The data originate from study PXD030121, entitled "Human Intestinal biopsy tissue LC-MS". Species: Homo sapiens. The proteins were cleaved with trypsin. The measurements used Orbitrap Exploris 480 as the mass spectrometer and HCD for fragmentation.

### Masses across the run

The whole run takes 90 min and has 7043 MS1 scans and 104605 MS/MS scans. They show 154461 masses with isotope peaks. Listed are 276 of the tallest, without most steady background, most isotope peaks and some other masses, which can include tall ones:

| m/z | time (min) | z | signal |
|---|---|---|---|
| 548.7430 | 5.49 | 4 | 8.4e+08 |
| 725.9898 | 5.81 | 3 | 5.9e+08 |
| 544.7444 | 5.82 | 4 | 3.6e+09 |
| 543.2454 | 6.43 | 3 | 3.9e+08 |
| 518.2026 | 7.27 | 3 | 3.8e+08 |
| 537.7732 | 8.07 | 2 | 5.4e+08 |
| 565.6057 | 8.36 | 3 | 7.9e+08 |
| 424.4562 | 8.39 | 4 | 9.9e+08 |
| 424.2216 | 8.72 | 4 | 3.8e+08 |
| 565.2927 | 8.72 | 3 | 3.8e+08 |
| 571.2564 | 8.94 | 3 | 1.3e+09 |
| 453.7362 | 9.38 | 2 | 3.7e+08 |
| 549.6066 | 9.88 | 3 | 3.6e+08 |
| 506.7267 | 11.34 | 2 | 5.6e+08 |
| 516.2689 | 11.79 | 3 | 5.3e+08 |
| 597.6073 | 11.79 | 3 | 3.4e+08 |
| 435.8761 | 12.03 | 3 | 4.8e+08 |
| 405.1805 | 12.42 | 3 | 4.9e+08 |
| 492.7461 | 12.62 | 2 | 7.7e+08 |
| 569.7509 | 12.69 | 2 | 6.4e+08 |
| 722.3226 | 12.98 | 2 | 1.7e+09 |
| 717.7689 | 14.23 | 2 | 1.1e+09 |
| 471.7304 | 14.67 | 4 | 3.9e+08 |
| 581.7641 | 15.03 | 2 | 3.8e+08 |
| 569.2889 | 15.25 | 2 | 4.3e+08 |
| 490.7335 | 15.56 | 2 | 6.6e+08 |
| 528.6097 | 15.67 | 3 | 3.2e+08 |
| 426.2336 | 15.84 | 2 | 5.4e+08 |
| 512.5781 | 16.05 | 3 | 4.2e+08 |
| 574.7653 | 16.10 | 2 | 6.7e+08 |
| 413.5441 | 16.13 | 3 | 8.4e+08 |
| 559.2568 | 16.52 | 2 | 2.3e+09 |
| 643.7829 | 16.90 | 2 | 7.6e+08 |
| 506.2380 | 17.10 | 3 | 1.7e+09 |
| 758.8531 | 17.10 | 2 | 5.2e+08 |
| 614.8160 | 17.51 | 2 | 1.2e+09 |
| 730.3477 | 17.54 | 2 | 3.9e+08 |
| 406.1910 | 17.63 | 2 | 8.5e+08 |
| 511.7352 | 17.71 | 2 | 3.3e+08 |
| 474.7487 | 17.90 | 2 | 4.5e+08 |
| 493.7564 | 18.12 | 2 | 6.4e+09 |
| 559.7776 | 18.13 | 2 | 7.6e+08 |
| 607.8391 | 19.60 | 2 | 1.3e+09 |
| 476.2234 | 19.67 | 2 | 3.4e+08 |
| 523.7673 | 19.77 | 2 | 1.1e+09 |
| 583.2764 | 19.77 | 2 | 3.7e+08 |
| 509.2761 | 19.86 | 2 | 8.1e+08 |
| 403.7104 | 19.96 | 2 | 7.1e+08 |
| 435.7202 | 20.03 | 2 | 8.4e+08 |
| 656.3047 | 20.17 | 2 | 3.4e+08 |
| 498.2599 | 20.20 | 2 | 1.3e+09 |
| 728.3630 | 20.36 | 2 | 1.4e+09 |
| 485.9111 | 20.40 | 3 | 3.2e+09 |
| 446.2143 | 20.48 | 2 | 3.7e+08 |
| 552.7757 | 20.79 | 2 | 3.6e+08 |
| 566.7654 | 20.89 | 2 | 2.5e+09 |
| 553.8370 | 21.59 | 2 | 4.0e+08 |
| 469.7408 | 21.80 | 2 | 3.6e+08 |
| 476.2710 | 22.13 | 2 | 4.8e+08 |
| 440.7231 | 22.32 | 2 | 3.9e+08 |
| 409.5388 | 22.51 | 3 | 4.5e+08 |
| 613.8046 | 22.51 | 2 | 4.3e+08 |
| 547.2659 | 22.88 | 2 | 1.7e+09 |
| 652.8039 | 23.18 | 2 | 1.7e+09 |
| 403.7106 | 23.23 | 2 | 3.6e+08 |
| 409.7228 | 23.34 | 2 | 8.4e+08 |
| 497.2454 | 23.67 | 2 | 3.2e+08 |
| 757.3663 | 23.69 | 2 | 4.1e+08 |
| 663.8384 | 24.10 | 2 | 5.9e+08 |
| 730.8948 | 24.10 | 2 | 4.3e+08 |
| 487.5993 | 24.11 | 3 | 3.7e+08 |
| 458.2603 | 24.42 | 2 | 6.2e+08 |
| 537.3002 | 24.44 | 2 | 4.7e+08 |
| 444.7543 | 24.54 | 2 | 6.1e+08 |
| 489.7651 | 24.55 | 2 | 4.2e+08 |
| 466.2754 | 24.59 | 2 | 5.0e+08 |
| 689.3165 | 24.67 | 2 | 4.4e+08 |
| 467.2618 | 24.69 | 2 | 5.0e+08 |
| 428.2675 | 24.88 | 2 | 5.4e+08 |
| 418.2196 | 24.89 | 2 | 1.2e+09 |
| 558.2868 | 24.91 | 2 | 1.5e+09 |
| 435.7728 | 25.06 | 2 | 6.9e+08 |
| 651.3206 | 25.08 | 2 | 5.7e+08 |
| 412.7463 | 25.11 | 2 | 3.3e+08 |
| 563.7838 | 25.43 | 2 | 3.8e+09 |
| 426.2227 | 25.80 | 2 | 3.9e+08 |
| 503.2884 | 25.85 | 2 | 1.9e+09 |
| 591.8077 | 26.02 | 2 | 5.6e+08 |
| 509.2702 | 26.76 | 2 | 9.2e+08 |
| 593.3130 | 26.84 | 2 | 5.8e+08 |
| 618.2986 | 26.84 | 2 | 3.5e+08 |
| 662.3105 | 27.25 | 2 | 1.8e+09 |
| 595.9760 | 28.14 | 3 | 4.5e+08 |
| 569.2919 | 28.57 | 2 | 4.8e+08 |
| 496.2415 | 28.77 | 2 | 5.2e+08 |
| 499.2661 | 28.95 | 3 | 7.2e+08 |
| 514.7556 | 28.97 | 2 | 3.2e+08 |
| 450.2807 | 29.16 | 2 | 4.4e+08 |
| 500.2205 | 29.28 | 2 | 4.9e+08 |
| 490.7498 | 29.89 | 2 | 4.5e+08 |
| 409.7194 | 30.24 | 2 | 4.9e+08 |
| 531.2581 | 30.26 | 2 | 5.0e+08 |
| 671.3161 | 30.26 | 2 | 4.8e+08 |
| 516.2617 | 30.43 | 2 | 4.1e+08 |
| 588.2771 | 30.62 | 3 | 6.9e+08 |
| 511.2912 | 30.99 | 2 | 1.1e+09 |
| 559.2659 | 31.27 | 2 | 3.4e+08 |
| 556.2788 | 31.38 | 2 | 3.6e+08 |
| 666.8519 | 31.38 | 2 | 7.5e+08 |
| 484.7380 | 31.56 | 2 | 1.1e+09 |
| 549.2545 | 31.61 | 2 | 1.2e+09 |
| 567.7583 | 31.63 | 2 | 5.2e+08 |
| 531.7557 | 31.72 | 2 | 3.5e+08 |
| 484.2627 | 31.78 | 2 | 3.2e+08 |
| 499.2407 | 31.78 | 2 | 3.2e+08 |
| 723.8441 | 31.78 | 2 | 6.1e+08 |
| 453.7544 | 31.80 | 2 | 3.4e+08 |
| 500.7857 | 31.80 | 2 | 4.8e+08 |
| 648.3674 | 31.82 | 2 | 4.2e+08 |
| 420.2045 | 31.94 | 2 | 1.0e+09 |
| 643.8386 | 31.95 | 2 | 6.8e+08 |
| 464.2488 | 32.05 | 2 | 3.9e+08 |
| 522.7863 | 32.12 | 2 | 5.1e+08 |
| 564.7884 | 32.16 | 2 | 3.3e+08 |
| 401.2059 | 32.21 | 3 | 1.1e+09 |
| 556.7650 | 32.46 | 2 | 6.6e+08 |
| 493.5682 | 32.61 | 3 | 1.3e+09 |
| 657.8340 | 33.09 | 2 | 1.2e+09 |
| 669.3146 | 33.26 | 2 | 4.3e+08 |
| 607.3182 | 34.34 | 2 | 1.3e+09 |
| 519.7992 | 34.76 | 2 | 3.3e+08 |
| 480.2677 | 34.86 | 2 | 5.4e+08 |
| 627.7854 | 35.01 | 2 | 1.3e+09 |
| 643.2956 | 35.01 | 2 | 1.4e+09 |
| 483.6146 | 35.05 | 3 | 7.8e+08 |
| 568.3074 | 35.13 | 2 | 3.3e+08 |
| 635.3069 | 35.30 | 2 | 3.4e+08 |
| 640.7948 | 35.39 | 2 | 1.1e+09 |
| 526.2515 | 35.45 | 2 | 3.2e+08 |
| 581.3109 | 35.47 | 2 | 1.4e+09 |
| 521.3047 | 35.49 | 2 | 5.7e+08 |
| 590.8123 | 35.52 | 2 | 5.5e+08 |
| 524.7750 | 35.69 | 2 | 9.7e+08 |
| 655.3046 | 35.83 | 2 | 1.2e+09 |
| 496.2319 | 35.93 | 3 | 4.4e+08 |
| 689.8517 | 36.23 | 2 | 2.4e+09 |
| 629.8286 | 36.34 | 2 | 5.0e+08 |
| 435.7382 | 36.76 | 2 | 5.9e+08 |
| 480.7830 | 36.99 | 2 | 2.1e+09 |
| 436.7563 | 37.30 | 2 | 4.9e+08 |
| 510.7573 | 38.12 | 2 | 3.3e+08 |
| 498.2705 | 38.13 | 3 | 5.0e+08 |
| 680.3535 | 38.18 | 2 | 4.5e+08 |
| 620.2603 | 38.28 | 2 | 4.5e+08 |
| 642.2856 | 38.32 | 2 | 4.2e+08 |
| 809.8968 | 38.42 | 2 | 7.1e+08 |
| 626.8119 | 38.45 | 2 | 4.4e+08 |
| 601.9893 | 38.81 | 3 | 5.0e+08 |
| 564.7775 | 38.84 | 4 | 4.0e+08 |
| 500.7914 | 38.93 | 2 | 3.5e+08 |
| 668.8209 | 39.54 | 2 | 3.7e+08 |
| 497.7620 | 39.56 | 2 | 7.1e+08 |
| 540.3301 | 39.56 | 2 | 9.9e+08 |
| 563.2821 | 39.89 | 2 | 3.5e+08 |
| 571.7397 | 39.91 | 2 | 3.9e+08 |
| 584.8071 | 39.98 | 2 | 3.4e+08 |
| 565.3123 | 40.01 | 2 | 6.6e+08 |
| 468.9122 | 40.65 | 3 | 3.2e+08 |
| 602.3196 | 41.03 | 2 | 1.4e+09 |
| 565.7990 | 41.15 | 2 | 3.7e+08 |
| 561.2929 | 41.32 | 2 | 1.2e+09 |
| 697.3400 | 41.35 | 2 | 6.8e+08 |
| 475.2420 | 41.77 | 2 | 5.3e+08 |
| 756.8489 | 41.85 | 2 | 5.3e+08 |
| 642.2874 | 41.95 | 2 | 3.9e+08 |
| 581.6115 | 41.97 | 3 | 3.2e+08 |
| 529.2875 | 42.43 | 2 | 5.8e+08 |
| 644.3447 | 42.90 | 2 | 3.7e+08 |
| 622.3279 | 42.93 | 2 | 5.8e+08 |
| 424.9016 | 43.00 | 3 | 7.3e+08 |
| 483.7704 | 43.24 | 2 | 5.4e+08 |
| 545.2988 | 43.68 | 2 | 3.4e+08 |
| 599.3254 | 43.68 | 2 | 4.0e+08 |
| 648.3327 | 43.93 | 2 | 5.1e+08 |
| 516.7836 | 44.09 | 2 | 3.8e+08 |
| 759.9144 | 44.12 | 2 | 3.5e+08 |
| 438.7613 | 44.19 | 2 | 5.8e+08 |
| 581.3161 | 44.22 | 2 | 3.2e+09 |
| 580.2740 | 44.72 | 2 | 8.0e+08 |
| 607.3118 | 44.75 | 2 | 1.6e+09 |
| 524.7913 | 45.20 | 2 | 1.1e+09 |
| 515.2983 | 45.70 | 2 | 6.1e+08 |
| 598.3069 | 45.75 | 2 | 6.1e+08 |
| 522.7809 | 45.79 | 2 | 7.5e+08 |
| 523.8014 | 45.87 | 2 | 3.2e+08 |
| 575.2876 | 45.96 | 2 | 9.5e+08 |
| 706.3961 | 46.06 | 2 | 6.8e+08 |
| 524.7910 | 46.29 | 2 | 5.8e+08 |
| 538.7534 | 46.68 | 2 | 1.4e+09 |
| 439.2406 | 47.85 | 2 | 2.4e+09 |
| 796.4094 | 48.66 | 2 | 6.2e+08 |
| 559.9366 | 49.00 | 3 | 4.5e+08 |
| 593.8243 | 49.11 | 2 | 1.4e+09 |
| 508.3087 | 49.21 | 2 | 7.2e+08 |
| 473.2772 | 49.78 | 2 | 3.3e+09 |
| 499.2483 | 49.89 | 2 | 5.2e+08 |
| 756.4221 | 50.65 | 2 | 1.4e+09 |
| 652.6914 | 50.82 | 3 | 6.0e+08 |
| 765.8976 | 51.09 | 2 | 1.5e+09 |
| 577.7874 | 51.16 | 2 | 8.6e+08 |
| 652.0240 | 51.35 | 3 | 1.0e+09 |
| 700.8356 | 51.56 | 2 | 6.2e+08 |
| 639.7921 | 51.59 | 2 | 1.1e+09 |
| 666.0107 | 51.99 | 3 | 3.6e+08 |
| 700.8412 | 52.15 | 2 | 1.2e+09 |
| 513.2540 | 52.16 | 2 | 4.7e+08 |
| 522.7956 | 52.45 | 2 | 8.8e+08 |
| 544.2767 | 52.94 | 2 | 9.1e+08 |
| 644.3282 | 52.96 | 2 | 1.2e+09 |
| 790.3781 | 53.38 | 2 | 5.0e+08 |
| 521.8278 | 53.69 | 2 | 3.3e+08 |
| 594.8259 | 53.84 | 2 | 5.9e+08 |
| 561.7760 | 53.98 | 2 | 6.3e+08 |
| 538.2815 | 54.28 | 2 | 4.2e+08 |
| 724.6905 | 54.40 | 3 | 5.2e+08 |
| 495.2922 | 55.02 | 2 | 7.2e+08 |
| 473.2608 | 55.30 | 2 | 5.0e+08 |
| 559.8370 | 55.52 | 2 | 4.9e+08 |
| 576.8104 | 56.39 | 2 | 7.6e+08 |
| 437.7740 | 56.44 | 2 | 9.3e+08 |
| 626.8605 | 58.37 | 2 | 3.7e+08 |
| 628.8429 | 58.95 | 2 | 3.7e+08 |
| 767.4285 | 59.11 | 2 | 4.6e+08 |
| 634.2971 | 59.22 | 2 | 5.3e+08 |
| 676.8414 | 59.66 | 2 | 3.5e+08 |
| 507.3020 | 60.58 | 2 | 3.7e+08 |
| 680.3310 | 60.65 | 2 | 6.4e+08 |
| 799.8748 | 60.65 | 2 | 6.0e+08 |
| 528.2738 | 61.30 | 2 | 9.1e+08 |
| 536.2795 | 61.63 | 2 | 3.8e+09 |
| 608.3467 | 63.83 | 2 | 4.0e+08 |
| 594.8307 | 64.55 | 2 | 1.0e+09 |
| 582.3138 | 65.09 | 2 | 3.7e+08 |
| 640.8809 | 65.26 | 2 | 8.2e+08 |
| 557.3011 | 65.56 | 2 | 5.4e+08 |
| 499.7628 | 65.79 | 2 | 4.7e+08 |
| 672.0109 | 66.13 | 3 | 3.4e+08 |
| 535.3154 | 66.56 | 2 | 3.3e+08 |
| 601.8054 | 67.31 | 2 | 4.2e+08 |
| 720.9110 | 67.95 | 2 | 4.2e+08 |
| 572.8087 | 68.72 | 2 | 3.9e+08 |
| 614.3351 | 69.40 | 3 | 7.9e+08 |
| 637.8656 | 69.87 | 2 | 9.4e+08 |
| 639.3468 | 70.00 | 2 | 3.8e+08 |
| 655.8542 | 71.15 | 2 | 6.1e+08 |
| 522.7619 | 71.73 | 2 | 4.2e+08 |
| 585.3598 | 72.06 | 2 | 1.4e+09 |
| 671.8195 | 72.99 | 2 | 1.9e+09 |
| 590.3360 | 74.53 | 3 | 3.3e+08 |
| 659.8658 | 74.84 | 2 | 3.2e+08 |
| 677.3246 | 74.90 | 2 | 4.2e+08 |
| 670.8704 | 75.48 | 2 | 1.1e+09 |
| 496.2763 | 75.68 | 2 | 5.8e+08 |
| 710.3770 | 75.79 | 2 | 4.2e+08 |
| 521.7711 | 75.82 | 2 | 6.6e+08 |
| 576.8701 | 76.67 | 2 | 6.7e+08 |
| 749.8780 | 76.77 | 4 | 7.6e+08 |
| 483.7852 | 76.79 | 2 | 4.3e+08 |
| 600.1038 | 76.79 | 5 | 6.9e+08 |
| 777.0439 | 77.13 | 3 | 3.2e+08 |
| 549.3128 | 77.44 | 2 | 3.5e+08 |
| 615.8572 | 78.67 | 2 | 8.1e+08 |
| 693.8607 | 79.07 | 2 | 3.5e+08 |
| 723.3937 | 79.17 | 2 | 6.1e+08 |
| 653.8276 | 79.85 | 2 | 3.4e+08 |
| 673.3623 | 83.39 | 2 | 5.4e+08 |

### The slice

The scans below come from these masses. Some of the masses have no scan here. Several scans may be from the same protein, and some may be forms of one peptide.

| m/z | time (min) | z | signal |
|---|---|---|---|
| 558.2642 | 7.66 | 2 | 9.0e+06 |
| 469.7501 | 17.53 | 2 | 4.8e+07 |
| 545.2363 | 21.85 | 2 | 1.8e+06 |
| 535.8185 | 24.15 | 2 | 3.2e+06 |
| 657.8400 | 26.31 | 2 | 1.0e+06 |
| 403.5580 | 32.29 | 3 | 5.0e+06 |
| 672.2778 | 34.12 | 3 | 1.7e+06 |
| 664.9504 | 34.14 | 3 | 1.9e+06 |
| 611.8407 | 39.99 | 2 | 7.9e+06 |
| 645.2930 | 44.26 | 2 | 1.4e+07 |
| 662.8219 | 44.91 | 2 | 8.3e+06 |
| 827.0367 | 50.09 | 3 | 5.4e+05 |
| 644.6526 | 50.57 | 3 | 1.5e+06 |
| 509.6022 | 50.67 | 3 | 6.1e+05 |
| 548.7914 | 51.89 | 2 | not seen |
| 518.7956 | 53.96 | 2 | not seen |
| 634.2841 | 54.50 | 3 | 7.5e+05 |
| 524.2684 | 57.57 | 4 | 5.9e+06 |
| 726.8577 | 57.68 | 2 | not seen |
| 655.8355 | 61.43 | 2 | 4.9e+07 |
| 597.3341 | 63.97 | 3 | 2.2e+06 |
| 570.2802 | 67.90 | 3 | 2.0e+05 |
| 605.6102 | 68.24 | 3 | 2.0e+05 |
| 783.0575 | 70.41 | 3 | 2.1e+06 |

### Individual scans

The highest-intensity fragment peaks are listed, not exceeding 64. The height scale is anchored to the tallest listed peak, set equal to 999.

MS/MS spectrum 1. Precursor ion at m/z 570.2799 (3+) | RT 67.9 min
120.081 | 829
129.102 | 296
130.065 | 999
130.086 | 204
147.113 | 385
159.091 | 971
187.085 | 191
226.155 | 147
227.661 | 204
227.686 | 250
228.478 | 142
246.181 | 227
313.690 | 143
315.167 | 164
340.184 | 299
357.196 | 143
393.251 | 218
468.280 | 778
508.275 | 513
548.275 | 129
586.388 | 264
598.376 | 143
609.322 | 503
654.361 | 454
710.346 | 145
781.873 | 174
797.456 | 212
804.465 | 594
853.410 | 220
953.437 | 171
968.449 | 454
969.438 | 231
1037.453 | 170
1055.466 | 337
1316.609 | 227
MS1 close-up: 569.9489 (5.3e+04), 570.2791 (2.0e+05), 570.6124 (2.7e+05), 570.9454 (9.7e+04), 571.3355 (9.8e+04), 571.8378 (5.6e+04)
Peak labels: 120.081 [immonium F], 129.102 [y1-H2O], 130.086 [y1-NH3], 147.113 [y1], 159.091 [immonium W], 226.155 [b2], 246.181 [y2], 340.184 [int(PEL)], 393.251 [y3], 468.280 [b4], 508.275 [y4], 609.322 [y5], 654.361 [b5], 781.873 [b13²⁺], 853.410 [y7], 953.437 [b8], 968.449 [y8], 1037.453 [y9-H2O], 1055.466 [y9]
Match: KPELWSDN[-17.0265]FTDFVK, 75%

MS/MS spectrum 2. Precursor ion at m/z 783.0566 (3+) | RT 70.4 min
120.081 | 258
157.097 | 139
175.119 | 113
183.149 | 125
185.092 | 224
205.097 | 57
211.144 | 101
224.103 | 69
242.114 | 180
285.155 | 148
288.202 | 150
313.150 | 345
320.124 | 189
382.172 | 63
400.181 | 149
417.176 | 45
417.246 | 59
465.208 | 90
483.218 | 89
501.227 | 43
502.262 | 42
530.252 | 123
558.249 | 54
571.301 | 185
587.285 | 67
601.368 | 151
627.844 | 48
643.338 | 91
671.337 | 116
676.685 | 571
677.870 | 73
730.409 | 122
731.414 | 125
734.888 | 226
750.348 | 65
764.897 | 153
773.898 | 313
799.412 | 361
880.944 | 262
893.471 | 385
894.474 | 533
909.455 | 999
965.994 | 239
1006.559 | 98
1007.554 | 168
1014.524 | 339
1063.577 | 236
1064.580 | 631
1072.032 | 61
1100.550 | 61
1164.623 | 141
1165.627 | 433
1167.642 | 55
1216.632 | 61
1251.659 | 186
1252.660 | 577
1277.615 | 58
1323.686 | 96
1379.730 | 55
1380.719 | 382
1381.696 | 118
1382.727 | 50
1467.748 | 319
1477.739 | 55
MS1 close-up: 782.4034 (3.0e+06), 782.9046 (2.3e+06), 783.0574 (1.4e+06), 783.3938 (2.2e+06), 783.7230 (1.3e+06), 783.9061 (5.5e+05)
Peak labels: 120.081 [immonium F], 175.119 [y1], 205.097 [b2], 288.202 [y2], 320.124 [b3], 417.176 [b4], 571.301 [y10²⁺], 587.285 [b6], 627.844 [y11²⁺], 676.685 [y18³⁺], 734.888 [y13²⁺], 750.348 [b7], 799.412 [y14²⁺], 880.944 [y15²⁺], 909.455 [y16²⁺], 965.994 [y17²⁺], 1014.524 [y18²⁺], 1072.032 [y19²⁺], 1100.550 [y20²⁺]
Match: FGDPLGYEDVIPEADREGVIR, 99%

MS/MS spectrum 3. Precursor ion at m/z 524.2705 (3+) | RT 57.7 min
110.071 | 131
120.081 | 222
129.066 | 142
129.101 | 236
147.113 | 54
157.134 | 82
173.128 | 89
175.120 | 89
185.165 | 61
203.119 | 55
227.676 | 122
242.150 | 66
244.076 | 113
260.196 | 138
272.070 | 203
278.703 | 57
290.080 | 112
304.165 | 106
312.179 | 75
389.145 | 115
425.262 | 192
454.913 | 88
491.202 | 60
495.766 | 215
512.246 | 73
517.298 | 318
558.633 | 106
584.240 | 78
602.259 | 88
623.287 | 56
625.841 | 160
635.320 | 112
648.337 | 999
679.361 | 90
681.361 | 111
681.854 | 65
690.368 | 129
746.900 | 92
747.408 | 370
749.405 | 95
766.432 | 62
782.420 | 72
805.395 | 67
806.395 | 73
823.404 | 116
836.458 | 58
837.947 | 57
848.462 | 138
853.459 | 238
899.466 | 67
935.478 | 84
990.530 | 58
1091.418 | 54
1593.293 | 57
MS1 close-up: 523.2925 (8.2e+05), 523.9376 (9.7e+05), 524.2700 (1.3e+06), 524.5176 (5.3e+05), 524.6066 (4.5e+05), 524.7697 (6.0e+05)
Peak labels: 120.081 [immonium F], 129.101 [y1-H2O], 147.113 [y1], 260.196 [y2], 517.298 [y4], 635.320 [b5], 648.337 [y5], 747.408 [y6], 805.395 [b7-H2O], 806.395 [b7-H2O isotope], 823.404 [b7], 848.462 [y7], 935.478 [y8]
Match: MKEFVSTVMEQLK with an M+1 precursor, 99%

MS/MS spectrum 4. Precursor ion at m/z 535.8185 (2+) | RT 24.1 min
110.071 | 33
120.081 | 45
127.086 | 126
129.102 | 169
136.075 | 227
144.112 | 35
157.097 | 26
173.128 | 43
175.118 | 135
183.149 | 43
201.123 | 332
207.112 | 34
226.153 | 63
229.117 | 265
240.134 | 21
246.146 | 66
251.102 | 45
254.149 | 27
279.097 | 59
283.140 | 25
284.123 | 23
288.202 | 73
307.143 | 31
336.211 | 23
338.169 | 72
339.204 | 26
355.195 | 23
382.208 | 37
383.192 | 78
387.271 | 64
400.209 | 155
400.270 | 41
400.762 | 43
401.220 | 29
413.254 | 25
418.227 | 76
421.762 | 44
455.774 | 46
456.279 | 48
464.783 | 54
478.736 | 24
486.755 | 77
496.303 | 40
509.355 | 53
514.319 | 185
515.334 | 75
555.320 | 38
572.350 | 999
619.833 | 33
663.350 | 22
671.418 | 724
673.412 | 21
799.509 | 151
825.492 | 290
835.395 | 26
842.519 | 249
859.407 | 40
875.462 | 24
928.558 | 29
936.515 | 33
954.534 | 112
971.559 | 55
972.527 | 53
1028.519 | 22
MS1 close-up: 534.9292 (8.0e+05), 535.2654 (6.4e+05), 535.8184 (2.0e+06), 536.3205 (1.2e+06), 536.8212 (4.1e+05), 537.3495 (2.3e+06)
Peak labels: 129.102 [int(VG-CO)], 157.097 [int(VG)], 175.118 [y1], 201.123 [a2], 229.117 [b2], 288.202 [y2], 336.211 [y6²⁺], 382.208 [b3-H2O], 383.192 [b3-NH3], 387.271 [y3], 421.762 [y7²⁺], 555.320 [y5-NH3], 572.350 [y5], 671.418 [y6], 825.492 [y7-NH3], 842.519 [y7], 954.534 [y8-NH3], 971.559 [y8]
Match: VEK[+43.0058]VGQVIR, 90%

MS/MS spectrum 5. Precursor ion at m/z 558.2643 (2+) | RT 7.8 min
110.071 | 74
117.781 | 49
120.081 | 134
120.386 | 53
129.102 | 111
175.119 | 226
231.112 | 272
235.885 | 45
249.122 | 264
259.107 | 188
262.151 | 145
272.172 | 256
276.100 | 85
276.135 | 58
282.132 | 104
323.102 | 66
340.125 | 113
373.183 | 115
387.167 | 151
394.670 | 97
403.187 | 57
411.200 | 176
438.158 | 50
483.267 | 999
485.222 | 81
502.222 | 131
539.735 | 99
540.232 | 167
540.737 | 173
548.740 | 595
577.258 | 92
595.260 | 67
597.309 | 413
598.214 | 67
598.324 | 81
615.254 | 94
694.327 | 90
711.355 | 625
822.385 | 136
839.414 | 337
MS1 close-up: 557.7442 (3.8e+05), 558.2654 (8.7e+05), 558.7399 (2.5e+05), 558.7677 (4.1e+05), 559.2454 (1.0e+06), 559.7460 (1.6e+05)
Peak labels: 120.081 [immonium F], 175.119 [y1], 249.122 [a2], 259.107 [b2-H2O], 272.172 [y2], 276.135 [int(FQ)], 387.167 [b3-H2O], 483.267 [y4], 597.309 [y5], 615.254 [b5-H2O], 694.327 [y6-NH3], 711.355 [y6], 822.385 [y7-NH3], 839.414 [y7]
Match: EFQNNPNPR, 99%

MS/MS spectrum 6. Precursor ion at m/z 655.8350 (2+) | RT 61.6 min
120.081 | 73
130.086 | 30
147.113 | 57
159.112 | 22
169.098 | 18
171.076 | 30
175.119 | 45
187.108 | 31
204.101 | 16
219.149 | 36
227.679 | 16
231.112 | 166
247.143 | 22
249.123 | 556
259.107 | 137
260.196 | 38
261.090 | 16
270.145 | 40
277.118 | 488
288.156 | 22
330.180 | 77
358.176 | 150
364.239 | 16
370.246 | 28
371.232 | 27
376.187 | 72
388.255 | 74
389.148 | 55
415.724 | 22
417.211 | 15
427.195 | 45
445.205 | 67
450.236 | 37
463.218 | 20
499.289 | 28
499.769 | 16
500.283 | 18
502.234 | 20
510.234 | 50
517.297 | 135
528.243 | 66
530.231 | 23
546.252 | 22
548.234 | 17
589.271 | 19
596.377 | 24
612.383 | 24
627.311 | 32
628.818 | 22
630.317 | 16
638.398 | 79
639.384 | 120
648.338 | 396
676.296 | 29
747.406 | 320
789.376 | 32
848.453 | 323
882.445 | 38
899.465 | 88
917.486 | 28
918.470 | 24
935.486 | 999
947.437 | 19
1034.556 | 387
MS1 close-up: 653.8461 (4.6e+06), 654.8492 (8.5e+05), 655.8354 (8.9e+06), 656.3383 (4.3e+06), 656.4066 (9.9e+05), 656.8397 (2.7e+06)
Peak labels: 120.081 [immonium F], 130.086 [y1-NH3], 147.113 [y1], 159.112 [int(VS-CO)], 169.098 [int(VS-H2O)], 187.108 [int(VS)], 219.149 [int(FV-CO)], 247.143 [int(FV)], 249.123 [a2], 259.107 [b2-H2O], 260.196 [y2], 261.090 [int(ME)], 270.145 [int(VST-H2O)], 277.118 [b2], 288.156 [int(VST)], 358.176 [b3-H2O], 370.246 [y3-H2O], 371.232 [y3-NH3], 376.187 [b3], 388.255 [y3], 389.148 [int(MEQ)], 415.724 [y7-H2O²⁺], 445.205 [b4-H2O], 463.218 [b4], 499.289 [y4-H2O], 502.234 [int(MEQL)], 517.297 [y4], 546.252 [b5-H2O], 648.338 [y5], 747.406 [y6], 848.453 [y7], 935.486 [y8], 1034.556 [y9]
Match: EFVSTVMEQLK, 99%

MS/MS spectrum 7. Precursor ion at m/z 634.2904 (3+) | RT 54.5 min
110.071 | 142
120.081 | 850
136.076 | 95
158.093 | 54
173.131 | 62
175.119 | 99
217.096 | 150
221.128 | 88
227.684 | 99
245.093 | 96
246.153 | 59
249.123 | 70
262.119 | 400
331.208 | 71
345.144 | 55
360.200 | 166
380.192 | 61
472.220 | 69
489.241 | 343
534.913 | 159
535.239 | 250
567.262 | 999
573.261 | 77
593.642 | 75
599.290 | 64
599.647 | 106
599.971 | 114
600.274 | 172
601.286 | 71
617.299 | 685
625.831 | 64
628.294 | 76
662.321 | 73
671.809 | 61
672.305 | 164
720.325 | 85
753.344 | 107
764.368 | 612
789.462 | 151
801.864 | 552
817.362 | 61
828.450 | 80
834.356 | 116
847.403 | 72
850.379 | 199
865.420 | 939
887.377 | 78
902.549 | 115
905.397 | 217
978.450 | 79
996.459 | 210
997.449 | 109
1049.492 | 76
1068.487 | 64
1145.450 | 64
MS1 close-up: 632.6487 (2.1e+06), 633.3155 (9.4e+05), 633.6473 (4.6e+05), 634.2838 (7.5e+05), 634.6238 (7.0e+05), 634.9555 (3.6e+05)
Peak labels: 120.081 [immonium F], 158.093 [y1-NH3], 175.119 [y1], 221.128 [int(TF-CO)], 245.093 [b2-NH3], 246.153 [y2], 249.123 [int(TF)], 262.119 [b2], 360.200 [y3], 472.220 [b4-H2O], 489.241 [y4], 573.261 [b5-H2O], 599.290 [y5-H2O], 600.274 [y5-NH3], 617.299 [y5], 628.294 [precursor-H2O³⁺], 720.325 [b6], 764.368 [y6], 834.356 [b7], 847.403 [y7-H2O], 865.420 [y7], 887.377 [b8-H2O], 905.397 [b8], 978.450 [y8-H2O], 996.459 [y8], 1049.492 [y9-H2O]
Match: FNLDTENAMTFQENAR, 99%

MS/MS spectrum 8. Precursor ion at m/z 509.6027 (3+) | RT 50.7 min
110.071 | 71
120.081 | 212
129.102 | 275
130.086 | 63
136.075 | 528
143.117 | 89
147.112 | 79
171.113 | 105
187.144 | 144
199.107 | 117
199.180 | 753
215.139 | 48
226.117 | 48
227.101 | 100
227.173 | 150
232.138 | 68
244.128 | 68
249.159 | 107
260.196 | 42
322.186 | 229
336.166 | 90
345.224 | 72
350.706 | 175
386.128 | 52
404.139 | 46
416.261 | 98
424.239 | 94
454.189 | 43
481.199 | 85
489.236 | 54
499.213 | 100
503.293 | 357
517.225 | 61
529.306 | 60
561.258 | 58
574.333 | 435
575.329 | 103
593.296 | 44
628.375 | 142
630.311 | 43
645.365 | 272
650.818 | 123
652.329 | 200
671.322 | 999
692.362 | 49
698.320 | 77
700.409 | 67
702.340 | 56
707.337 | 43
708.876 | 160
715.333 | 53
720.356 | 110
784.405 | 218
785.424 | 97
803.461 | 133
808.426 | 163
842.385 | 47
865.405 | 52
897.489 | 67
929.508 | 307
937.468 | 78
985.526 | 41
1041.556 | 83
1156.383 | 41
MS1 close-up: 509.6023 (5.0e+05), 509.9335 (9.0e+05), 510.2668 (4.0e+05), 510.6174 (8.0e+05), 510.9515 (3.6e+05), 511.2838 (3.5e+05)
Peak labels: 110.071 [immonium H], 120.081 [immonium F], 199.180 [a2], 227.173 [b2], 322.186 [y2], 336.166 [y5²⁺], 593.296 [y11²⁺], 630.311 [b7], 650.818 [y12²⁺], 671.322 [y5], 784.405 [y6], 897.489 [y7], 1041.556 [y9]
Match: LIDGSGSIIPHDFR, 99%

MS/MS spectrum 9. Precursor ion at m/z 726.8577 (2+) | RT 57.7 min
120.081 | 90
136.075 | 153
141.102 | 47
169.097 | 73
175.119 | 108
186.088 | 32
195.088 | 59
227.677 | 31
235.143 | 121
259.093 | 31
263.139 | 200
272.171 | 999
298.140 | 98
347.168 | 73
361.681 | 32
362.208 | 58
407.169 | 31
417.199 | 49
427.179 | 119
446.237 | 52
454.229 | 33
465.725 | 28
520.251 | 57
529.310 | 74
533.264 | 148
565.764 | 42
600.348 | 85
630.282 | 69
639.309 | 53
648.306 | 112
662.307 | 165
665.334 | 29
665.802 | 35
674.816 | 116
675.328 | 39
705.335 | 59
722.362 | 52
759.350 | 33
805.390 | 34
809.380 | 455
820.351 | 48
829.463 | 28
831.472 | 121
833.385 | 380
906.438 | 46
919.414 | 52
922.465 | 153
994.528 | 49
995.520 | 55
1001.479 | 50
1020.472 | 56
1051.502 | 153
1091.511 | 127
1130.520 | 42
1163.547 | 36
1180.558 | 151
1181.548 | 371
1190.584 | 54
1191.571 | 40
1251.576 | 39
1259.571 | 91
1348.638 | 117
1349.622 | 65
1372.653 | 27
Peak labels: 120.081 [immonium F], 136.075 [immonium Y], 175.119 [y1], 186.088 [int(AN)], 235.143 [a2], 263.139 [b2], 272.171 [y2], 362.208 [b3], 809.380 [b7], 906.438 [y7], 1020.472 [y8], 1091.511 [y9], 1163.547 [b10-H2O], 1181.548 [b10], 1190.584 [y10]
Match: VYVANFDEKDPR, 99%

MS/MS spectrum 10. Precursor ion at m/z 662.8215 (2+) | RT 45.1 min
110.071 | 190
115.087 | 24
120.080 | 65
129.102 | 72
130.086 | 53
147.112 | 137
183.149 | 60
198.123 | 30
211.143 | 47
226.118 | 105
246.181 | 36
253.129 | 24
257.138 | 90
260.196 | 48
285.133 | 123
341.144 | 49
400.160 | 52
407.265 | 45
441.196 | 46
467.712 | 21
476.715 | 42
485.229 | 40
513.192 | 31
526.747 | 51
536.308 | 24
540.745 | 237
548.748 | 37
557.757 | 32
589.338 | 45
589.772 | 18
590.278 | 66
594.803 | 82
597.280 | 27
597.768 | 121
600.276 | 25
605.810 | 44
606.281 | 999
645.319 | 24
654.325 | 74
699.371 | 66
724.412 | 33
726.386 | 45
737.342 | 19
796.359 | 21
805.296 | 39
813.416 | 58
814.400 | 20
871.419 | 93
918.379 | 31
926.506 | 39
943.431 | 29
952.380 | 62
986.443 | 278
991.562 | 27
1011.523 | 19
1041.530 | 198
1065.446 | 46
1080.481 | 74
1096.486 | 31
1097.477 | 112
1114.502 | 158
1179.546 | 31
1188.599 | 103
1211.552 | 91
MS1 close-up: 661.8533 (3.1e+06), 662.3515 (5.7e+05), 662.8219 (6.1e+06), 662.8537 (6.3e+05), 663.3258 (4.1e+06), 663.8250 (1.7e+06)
Peak labels: 120.080 [immonium F], 129.102 [y1-H2O], 130.086 [y1-NH3], 147.112 [y1], 183.149 [a2], 198.123 [int(PQ-CO)], 211.143 [b2], 226.118 [int(PQ)], 260.196 [y2], 341.144 [int(PQD)], 407.265 [y3], 513.192 [int(PQDGD)], 536.308 [y4], 548.748 [y9-H2O²⁺], 557.757 [y9²⁺], 597.280 [y10-H2O²⁺], 597.768 [y10-NH3²⁺], 606.281 [y10²⁺], 699.371 [y5], 814.400 [y6], 871.419 [y7], 918.379 [b8], 986.443 [y8], 1065.446 [b9], 1096.486 [y9-H2O], 1097.477 [y9-NH3], 1114.502 [y9], 1211.552 [y10]
Match: IPQDGDYEFLK, 99%

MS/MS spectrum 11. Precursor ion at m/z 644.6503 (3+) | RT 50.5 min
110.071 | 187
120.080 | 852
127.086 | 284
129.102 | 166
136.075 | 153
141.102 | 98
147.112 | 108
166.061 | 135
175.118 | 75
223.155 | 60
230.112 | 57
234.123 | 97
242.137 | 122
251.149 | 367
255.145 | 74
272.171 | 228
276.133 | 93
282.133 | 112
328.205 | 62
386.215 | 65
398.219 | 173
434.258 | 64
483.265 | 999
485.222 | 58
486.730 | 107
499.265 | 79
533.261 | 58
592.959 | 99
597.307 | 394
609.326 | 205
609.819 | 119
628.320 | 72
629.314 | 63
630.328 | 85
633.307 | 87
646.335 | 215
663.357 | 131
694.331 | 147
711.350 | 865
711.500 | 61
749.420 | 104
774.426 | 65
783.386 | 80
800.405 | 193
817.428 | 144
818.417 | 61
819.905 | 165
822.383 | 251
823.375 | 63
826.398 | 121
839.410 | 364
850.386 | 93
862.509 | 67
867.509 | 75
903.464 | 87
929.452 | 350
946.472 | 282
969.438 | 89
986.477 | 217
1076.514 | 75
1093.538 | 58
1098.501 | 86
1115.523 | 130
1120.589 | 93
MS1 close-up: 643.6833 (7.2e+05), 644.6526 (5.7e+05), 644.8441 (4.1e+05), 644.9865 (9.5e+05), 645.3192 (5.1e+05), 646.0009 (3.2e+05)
Compared with scan 5, this peptide measures about 816.42 Da heavier. Shared peaks include scan 5's y1, y2, y4, y5, y6 and y7.
Peak labels: 110.071 [immonium H], 120.080 [immonium F], 175.118 [y1], 223.155 [a2], 242.137 [y4²⁺], 251.149 [b2], 255.145 [y2-NH3], 272.171 [y2], 276.133 [int(FQ)], 386.215 [y3], 398.219 [b3], 483.265 [y4], 485.222 [y8-NH3²⁺], 499.265 [b4], 597.307 [y5], 628.320 [b5-H2O], 646.335 [b5], 694.331 [y6-NH3], 711.350 [y6], 800.405 [b6-NH3], 817.428 [b6], 822.383 [y7-NH3], 839.410 [y7], 929.452 [b7-NH3], 946.472 [b7], 969.438 [y8-NH3], 986.477 [y8], 1076.514 [b8-NH3], 1093.538 [b8], 1098.501 [y9-NH3], 1115.523 [y9]
Match: IHFTFK[+43.0058]EFQNNPNPR, 90%

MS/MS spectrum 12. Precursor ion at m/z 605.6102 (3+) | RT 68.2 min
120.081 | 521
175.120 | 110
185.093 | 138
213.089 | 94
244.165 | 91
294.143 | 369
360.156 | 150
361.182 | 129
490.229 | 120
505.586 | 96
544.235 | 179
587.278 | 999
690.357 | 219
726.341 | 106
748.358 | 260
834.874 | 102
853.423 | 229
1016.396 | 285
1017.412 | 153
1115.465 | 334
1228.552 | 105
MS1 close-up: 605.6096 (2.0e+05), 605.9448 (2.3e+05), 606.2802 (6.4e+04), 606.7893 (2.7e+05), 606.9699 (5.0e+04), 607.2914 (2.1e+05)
Against scan 2, the neutral mass is about 532.34 Da lighter. The peaks in common include that scan's b6 and y1. Moved by the same mass, divided by the ion's charge: that scan's y18²⁺ to 748.358 (y13²⁺ here).
Peak labels: 120.081 [immonium F], 175.120 [y1], 185.093 [int(DP-CO)], 213.089 [int(DP)], 294.143 [y5²⁺], 361.182 [y3], 490.229 [y4], 587.278 [b6], 748.358 [y13²⁺], 1016.396 [b9], 1115.465 [b10], 1228.552 [b11]
Match: FGDPLGYEDVIPEADR + a sodium ion in place of a proton (+21.982 Da) (site open), 90%

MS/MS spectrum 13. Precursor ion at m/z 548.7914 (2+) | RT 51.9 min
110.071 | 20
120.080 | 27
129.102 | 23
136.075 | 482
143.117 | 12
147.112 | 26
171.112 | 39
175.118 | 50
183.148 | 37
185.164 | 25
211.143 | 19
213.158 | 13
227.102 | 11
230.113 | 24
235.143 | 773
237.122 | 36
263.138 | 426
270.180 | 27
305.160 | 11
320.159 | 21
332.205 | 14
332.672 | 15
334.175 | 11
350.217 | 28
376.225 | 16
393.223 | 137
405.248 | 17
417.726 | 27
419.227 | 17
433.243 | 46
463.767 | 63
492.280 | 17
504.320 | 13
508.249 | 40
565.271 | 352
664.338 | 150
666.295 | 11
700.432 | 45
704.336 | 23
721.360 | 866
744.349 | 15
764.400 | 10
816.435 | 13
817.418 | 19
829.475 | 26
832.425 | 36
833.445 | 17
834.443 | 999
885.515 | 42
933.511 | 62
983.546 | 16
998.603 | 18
Peak labels: 120.080 [immonium F], 136.075 [immonium Y], 143.117 [int(IG-CO)], 171.112 [int(IG)], 175.118 [y1], 185.164 [int(VI-CO)], 213.158 [int(VI)], 235.143 [a2], 263.138 [b2], 270.180 [int(VIG)], 305.160 [y2-NH3], 332.672 [y6²⁺], 376.225 [b3], 393.223 [y3], 405.248 [a4], 417.726 [y8²⁺], 433.243 [b4], 508.249 [y4], 565.271 [y5], 664.338 [y6], 704.336 [y7-NH3], 721.360 [y7], 816.435 [y8-H2O], 817.418 [y8-NH3], 834.443 [y8], 933.511 [y9]
Match: YVIGVGDAFR, 99%

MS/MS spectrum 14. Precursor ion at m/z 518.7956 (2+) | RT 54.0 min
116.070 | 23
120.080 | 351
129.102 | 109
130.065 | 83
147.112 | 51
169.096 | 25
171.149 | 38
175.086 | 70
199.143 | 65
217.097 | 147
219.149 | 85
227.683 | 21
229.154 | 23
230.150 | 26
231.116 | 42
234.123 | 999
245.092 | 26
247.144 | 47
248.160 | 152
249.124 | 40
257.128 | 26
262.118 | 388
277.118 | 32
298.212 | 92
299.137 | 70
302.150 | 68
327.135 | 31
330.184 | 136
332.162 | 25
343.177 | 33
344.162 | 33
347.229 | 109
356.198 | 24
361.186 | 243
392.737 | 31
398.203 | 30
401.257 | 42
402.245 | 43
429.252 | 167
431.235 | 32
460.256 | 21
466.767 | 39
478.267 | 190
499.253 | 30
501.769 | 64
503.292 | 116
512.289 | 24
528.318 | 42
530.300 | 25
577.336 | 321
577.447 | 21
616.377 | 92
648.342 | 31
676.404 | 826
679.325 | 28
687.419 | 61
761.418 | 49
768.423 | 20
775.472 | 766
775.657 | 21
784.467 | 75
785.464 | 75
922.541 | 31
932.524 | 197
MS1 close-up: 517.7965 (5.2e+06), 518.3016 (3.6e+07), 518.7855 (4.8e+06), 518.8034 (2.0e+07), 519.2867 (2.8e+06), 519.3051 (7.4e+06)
Peak labels: 120.080 [immonium F], 129.102 [y1-H2O], 147.112 [y1], 171.149 [int(VV-CO)], 199.143 [int(VV)], 219.149 [int(FV-CO)], 230.150 [y2-H2O], 231.116 [int(VM)], 234.123 [a2], 245.092 [b2-NH3], 247.144 [int(FV)], 248.160 [y2], 262.118 [b2], 298.212 [int(VVV)], 330.184 [int(VVM)], 332.162 [int(MVT)], 343.177 [b3-H2O], 344.162 [b3-NH3], 347.229 [y3], 361.186 [b3], 429.252 [int(VVVM)], 460.256 [b4], 478.267 [y4], 577.336 [y5], 676.404 [y6], 775.472 [y7], 922.541 [y8]
Match: NFVVVMVTK, 99%

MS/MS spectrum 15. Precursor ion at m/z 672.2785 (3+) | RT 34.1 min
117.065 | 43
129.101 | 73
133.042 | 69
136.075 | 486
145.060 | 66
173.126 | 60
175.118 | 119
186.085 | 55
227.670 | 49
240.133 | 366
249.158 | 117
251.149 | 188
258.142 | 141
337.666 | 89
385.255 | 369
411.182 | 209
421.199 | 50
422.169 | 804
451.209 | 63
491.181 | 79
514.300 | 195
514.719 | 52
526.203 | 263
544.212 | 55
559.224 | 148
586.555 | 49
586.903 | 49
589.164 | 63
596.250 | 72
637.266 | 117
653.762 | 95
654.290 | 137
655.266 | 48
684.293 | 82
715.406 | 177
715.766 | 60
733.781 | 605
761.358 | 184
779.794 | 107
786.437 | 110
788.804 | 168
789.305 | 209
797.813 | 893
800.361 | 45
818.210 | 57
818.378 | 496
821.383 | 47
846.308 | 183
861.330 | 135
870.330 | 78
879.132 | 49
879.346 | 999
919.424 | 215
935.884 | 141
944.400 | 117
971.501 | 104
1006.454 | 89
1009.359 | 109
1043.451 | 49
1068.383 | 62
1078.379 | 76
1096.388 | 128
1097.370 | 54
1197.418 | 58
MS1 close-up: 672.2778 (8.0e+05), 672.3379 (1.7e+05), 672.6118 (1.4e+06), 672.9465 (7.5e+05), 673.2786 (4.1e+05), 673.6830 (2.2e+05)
Peak labels: 117.065 [a2], 133.042 [immonium C(cam)], 136.075 [immonium Y], 145.060 [b2], 175.118 [y1], 240.133 [b3-H2O], 258.142 [b3], 337.666 [y5²⁺], 385.255 [y3], 421.199 [b4], 451.209 [y8-H2O²⁺], 514.300 [y4], 589.164 [int(YQC[+57.0215]D[+21.9819])], 653.762 [y11²⁺], 733.781 [y12²⁺], 761.358 [y6], 788.804 [y13-H2O²⁺], 789.305 [y13-NH3²⁺], 797.813 [y13²⁺], 800.361 [y7-H2O], 818.378 [y7], 846.308 [b7], 870.330 [y14-H2O²⁺], 879.346 [y14²⁺], 919.424 [y8], 935.884 [y15²⁺], 1006.454 [y9], 1009.359 [b8], 1078.379 [b9-H2O], 1096.388 [b9]
Match: GSLYQC[+57.0215]DYSTGSC[+57.0215]EPIR plus a sodium ion in place of a proton (+21.982 Da), site not determined, 90%

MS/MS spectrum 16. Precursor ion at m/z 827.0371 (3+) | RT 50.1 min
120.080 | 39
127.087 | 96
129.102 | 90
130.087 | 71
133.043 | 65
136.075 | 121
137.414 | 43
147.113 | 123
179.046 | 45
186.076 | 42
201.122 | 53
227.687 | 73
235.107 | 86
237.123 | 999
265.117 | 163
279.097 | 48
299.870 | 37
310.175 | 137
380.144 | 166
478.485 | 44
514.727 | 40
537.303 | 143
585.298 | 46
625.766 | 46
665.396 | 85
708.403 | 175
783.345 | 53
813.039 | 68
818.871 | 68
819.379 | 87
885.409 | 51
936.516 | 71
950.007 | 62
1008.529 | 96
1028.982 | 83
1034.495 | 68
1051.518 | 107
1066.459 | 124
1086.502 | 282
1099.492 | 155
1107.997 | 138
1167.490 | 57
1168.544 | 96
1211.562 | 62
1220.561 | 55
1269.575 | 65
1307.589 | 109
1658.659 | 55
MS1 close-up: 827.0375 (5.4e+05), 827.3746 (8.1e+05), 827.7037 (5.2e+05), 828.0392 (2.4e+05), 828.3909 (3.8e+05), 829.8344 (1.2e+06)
Peak labels: 120.080 [immonium F], 129.102 [y1-H2O], 130.087 [y1-NH3], 133.043 [immonium C(cam)], 136.075 [immonium Y], 147.113 [y1], 237.123 [a2], 265.117 [b2], 279.097 [int(YD)], 310.175 [y2], 380.144 [b3], 537.303 [y4], 625.766 [b11-H2O²⁺], 708.403 [y5], 936.516 [y7], 1066.459 [b9], 1099.492 [y18-NH3²⁺], 1107.997 [y18²⁺], 1167.490 [b10], 1211.562 [y9]
Match: TYDATTHFETTC[+57.0215]DDIK[+43.0058]NIYK, 90%

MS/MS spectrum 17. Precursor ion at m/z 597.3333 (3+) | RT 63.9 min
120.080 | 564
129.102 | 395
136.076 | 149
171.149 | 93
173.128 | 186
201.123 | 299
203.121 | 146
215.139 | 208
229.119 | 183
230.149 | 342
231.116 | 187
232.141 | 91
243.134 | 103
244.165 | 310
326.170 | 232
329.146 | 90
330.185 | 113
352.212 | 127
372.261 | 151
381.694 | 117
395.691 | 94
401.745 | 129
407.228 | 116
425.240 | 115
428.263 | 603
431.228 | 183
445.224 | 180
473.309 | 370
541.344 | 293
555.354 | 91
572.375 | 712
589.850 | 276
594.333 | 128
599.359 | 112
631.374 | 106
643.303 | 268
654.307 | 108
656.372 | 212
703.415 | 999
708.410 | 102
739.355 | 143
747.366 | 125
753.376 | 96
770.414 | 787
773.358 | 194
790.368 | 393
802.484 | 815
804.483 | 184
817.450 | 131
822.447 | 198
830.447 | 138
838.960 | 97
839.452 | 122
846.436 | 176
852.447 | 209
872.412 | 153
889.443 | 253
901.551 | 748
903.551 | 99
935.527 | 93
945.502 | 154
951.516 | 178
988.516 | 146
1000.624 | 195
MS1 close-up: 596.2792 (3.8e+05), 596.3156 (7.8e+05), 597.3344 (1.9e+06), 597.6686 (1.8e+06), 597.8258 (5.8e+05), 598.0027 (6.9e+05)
Peak labels: nothing assigned
Match: unidentified

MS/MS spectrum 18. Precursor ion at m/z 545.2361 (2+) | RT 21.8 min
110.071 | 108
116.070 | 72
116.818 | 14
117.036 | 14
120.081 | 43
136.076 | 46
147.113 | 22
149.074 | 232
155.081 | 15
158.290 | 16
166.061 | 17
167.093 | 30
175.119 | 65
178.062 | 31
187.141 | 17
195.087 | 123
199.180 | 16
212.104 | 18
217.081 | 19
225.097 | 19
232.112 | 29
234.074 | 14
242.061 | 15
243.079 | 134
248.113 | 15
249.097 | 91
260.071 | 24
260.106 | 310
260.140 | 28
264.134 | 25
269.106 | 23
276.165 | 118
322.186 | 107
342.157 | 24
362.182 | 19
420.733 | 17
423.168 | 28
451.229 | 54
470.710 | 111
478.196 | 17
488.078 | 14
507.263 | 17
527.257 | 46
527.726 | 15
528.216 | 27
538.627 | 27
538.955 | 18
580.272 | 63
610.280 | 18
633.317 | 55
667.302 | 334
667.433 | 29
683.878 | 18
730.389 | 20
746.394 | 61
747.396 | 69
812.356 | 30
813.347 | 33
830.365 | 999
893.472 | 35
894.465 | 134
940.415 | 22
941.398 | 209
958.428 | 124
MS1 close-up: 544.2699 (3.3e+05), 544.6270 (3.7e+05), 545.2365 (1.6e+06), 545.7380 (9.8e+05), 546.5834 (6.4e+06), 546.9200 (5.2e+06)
Peak labels: 120.081 [immonium F], 136.076 [immonium Y], 175.119 [y1], 217.081 [int(SE)], 232.112 [a2], 243.079 [b2-NH3], 260.106 [b2], 322.186 [y2], 423.168 [b3], 451.229 [y3], 470.710 [y7-H2O²⁺], 580.272 [y4], 667.302 [y5], 812.356 [y6-H2O], 813.347 [y6-NH3], 830.365 [y6], 940.415 [y7-H2O], 941.398 [y7-NH3], 958.428 [y7]
Match: MQYSEEFR, 99%

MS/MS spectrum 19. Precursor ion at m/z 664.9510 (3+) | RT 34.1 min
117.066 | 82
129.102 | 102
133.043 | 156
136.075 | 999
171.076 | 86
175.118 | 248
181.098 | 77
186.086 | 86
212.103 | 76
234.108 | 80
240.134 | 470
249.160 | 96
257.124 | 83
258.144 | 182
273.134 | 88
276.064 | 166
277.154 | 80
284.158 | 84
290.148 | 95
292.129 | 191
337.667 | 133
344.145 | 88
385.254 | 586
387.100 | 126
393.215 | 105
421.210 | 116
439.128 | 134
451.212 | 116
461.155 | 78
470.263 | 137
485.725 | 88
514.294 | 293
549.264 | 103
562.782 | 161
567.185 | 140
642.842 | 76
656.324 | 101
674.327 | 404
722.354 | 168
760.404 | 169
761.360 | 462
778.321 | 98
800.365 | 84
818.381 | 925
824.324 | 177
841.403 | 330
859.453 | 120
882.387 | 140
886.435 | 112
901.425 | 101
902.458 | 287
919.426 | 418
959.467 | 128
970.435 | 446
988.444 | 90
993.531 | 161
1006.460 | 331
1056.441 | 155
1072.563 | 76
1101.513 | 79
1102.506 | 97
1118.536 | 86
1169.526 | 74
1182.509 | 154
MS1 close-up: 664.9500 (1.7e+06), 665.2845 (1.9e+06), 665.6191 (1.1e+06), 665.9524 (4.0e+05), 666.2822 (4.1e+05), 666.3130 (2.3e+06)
Relative to scan 15, this peptide measures about 21.98 Da lighter. Recurring here: that scan's y1, y3, y4, y5²⁺, y6, y7, y8 and y9. Shifted by that mass: scan 15's b7 to 824.324.
Peak labels: 117.066 [a2], 133.043 [immonium C(cam)], 136.075 [immonium Y], 175.118 [y1], 240.134 [b3-H2O], 249.160 [int(LY-CO)], 258.144 [b3], 276.064 [int(C[+57.0215]D)], 277.154 [int(LY)], 292.129 [int(YQ)], 337.667 [y5²⁺], 385.254 [y3], 393.215 [a4], 421.210 [b4], 439.128 [int(C[+57.0215]DY)], 451.212 [y8-H2O²⁺], 514.294 [y4], 549.264 [b5], 567.185 [int(YQC[+57.0215]D)], 656.324 [y5-H2O], 674.327 [y5], 761.360 [y6], 800.365 [y7-H2O], 818.381 [y7], 824.324 [b7], 901.425 [y8-H2O], 919.426 [y8], 988.444 [y9-H2O], 1006.460 [y9], 1169.526 [y10]
Match: GSLYQC[+57.0215]DYSTGSC[+57.0215]EPIR, 99%

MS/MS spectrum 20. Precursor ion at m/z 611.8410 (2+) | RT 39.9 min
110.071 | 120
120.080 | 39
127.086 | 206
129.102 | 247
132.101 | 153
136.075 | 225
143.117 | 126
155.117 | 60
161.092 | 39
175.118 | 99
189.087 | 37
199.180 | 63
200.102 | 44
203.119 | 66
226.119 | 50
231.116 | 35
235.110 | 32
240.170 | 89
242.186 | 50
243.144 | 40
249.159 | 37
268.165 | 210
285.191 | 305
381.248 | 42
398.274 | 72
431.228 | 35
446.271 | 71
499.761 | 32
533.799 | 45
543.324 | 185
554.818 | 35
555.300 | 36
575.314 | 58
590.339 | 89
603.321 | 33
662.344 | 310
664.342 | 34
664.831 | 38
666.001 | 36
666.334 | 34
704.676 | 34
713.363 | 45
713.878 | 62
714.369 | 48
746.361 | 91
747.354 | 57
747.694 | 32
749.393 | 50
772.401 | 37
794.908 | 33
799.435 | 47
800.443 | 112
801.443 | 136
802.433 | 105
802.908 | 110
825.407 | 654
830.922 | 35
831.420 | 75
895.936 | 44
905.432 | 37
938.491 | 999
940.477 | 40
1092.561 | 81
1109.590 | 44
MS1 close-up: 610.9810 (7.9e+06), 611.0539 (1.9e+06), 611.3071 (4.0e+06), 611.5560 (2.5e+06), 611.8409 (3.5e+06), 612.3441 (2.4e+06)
Peak labels: 136.075 [immonium Y], 175.118 [y1], 268.165 [b2-NH3], 285.191 [b2], 381.248 [b3-NH3], 398.274 [b3], 446.271 [y4], 543.324 [b4-H2O], 555.300 [y9²⁺], 575.314 [y5], 662.344 [y6], 825.407 [y7], 938.491 [y8], 1092.561 [y9-NH3], 1109.590 [y9]
Match: IK[+43.0058]LYSESLAR, 90%

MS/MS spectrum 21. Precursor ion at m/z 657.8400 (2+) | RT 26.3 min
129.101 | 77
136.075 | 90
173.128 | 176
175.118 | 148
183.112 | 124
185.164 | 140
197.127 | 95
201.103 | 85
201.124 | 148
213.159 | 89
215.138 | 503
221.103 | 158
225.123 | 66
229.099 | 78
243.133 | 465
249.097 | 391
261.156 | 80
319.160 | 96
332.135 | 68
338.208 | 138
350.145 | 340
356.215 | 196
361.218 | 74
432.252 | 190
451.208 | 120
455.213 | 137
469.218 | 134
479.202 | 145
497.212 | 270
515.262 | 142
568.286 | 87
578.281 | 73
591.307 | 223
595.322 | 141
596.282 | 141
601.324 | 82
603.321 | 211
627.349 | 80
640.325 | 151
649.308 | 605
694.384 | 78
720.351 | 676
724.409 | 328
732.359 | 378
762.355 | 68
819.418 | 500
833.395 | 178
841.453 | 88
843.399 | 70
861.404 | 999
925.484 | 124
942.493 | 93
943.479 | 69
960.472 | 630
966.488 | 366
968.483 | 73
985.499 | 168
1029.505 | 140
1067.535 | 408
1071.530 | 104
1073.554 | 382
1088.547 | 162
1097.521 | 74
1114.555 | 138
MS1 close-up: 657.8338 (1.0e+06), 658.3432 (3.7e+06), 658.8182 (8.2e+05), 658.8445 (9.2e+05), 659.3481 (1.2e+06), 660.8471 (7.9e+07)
Peak labels: 129.101 [y1-H2O], 136.075 [immonium Y], 173.128 [a2], 183.112 [b2-H2O], 201.124 [b2], 261.156 [y3], 432.252 [y4], 595.322 [y5], 694.384 [y6], 720.351 [b7], 841.453 [y7], 968.483 [y9-NH3], 985.499 [y9], 1097.521 [y10-NH3], 1114.555 [y10]
Match: VTEGSFVYK[+43.0058]GGK, 90%

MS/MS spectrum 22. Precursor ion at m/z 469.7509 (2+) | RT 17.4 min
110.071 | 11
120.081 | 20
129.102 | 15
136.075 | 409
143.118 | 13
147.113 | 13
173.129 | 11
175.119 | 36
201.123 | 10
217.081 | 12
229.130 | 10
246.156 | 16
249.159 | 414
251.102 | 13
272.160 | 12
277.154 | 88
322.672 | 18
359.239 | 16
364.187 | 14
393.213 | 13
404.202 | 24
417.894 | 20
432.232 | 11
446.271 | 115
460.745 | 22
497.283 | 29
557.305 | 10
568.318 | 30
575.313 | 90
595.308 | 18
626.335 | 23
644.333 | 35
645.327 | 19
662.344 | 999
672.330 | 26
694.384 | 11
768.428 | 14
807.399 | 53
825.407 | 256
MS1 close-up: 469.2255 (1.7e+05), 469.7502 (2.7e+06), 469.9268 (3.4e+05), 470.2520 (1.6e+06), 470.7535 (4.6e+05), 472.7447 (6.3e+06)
Against scan 20, this peptide measures about 284.18 Da lighter. Shared peaks include scan 20's y1, y4, y5, y6 and y7.
Peak labels: 136.075 [immonium Y], 173.129 [int(SL-CO)], 175.119 [y1], 201.123 [int(SL)], 217.081 [int(SE)], 229.130 [y2-NH3], 246.156 [y2], 249.159 [a2], 251.102 [int(YS)], 272.160 [int(SLA)], 277.154 [b2], 322.672 [y6-H2O²⁺], 359.239 [y3], 364.187 [b3], 404.202 [y7-H2O²⁺], 446.271 [y4], 460.745 [precursor-H2O²⁺], 557.305 [y5-H2O], 575.313 [y5], 644.333 [y6-H2O], 662.344 [y6], 807.399 [y7-H2O], 825.407 [y7]
Match: LYSESLAR, 99%

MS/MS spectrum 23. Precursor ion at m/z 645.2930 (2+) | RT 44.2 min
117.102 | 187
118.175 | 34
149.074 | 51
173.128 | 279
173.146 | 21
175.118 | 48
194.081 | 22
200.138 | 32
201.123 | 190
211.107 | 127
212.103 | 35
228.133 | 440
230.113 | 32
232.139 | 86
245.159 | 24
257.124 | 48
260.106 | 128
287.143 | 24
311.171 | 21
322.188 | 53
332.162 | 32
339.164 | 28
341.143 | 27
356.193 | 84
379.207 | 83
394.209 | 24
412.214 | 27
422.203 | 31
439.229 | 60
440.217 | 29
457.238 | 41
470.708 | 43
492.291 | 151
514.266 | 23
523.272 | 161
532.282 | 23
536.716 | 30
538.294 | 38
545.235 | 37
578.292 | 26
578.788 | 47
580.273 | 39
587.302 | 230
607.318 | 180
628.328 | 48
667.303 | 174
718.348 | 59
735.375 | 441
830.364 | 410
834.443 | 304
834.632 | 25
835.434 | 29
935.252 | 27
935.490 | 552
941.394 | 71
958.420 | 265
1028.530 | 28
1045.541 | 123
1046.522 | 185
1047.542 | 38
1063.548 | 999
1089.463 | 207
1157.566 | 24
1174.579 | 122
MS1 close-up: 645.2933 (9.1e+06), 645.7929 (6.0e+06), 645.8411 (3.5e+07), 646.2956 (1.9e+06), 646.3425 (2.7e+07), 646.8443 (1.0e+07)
Against scan 18, the neutral mass is about 200.11 Da heavier. Shared peaks include scan 18's y1, y2, y4, y5, y6 and y7.
Peak labels: 173.128 [a2], 175.118 [y1], 201.123 [b2], 322.188 [y2], 332.162 [b3], 470.708 [y7-H2O²⁺], 545.235 [y8²⁺], 580.273 [y4], 667.303 [y5], 830.364 [y6], 941.394 [y7-NH3], 958.420 [y7], 1089.463 [y8]
Match: SLMQYSEEFR, 99%

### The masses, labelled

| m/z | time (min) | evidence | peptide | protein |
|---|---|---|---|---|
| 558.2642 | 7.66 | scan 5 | EFQNNPNPR | ITGAM |
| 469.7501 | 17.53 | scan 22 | LYSESLAR | GDI2 (or a close relative) |
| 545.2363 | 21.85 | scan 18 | MQYSEEFR | ITGAM |
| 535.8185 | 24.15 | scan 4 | VEK[+43.0058]VGQVIR | GDI2 |
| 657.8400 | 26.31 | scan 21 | VTEGSFVYK[+43.0058]GGK | GDI2 |
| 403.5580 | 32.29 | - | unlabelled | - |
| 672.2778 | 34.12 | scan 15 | GSLYQC[+57.0215]DYSTGSC[+57.0215]EPIR + a sodium ion in place of a proton (+21.982 Da) (site open) | ITGAM |
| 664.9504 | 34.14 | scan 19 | GSLYQC[+57.0215]DYSTGSC[+57.0215]EPIR | ITGAM |
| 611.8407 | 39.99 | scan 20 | IK[+43.0058]LYSESLAR | GDI2 (or a close relative) |
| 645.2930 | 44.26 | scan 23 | SLMQYSEEFR | ITGAM |
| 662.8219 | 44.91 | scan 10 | IPQDGDYEFLK | STK4 |
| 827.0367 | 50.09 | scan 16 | TYDATTHFETTC[+57.0215]DDIK[+43.0058]NIYK | GDI2 |
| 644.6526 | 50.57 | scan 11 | IHFTFK[+43.0058]EFQNNPNPR | ITGAM |
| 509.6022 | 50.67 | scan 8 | LIDGSGSIIPHDFR | ITGAM |
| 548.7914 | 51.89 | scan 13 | YVIGVGDAFR | ITGAM |
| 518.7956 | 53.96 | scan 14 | NFVVVMVTK | RAD23B (or a close relative) |
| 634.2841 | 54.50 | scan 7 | FNLDTENAMTFQENAR | ITGAM |
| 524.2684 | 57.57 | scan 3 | MKEFVSTVMEQLK with an M+1 precursor | ITGAM |
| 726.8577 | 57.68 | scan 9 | VYVANFDEKDPR | GDI2 |
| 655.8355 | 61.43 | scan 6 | EFVSTVMEQLK | ITGAM |
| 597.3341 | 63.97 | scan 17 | unlabelled | - |
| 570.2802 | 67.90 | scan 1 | KPELWSDN[-17.0265]FTDFVK (uncertain) | STK4, if the peptide is right |
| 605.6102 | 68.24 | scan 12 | FGDPLGYEDVIPEADR + a sodium ion in place of a proton (+21.982 Da) (site open) | ITGAM |
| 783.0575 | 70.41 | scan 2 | FGDPLGYEDVIPEADREGVIR | ITGAM |

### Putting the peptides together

- Scans 2, 3, 5, 6, 7, 8, 11, 12, 13, 15, 18, 19 and 23: 12 peptides of Integrin alpha-M (ITGAM, P11215). These scans cover residues 17-32, 61-77, 154-167, 169-181, 188-212 and 262-292 of its 1152 residues.
- Scans 4, 9, 16, 20, 21 and 22: 6 peptides of Rab GDP dissociation inhibitor beta (GDI2, P50395). These scans cover residues 104-115, 145-156, 209-218, 291-299 and 403-422 of its 445 residues. 2 of the peptides could also come from a close relative.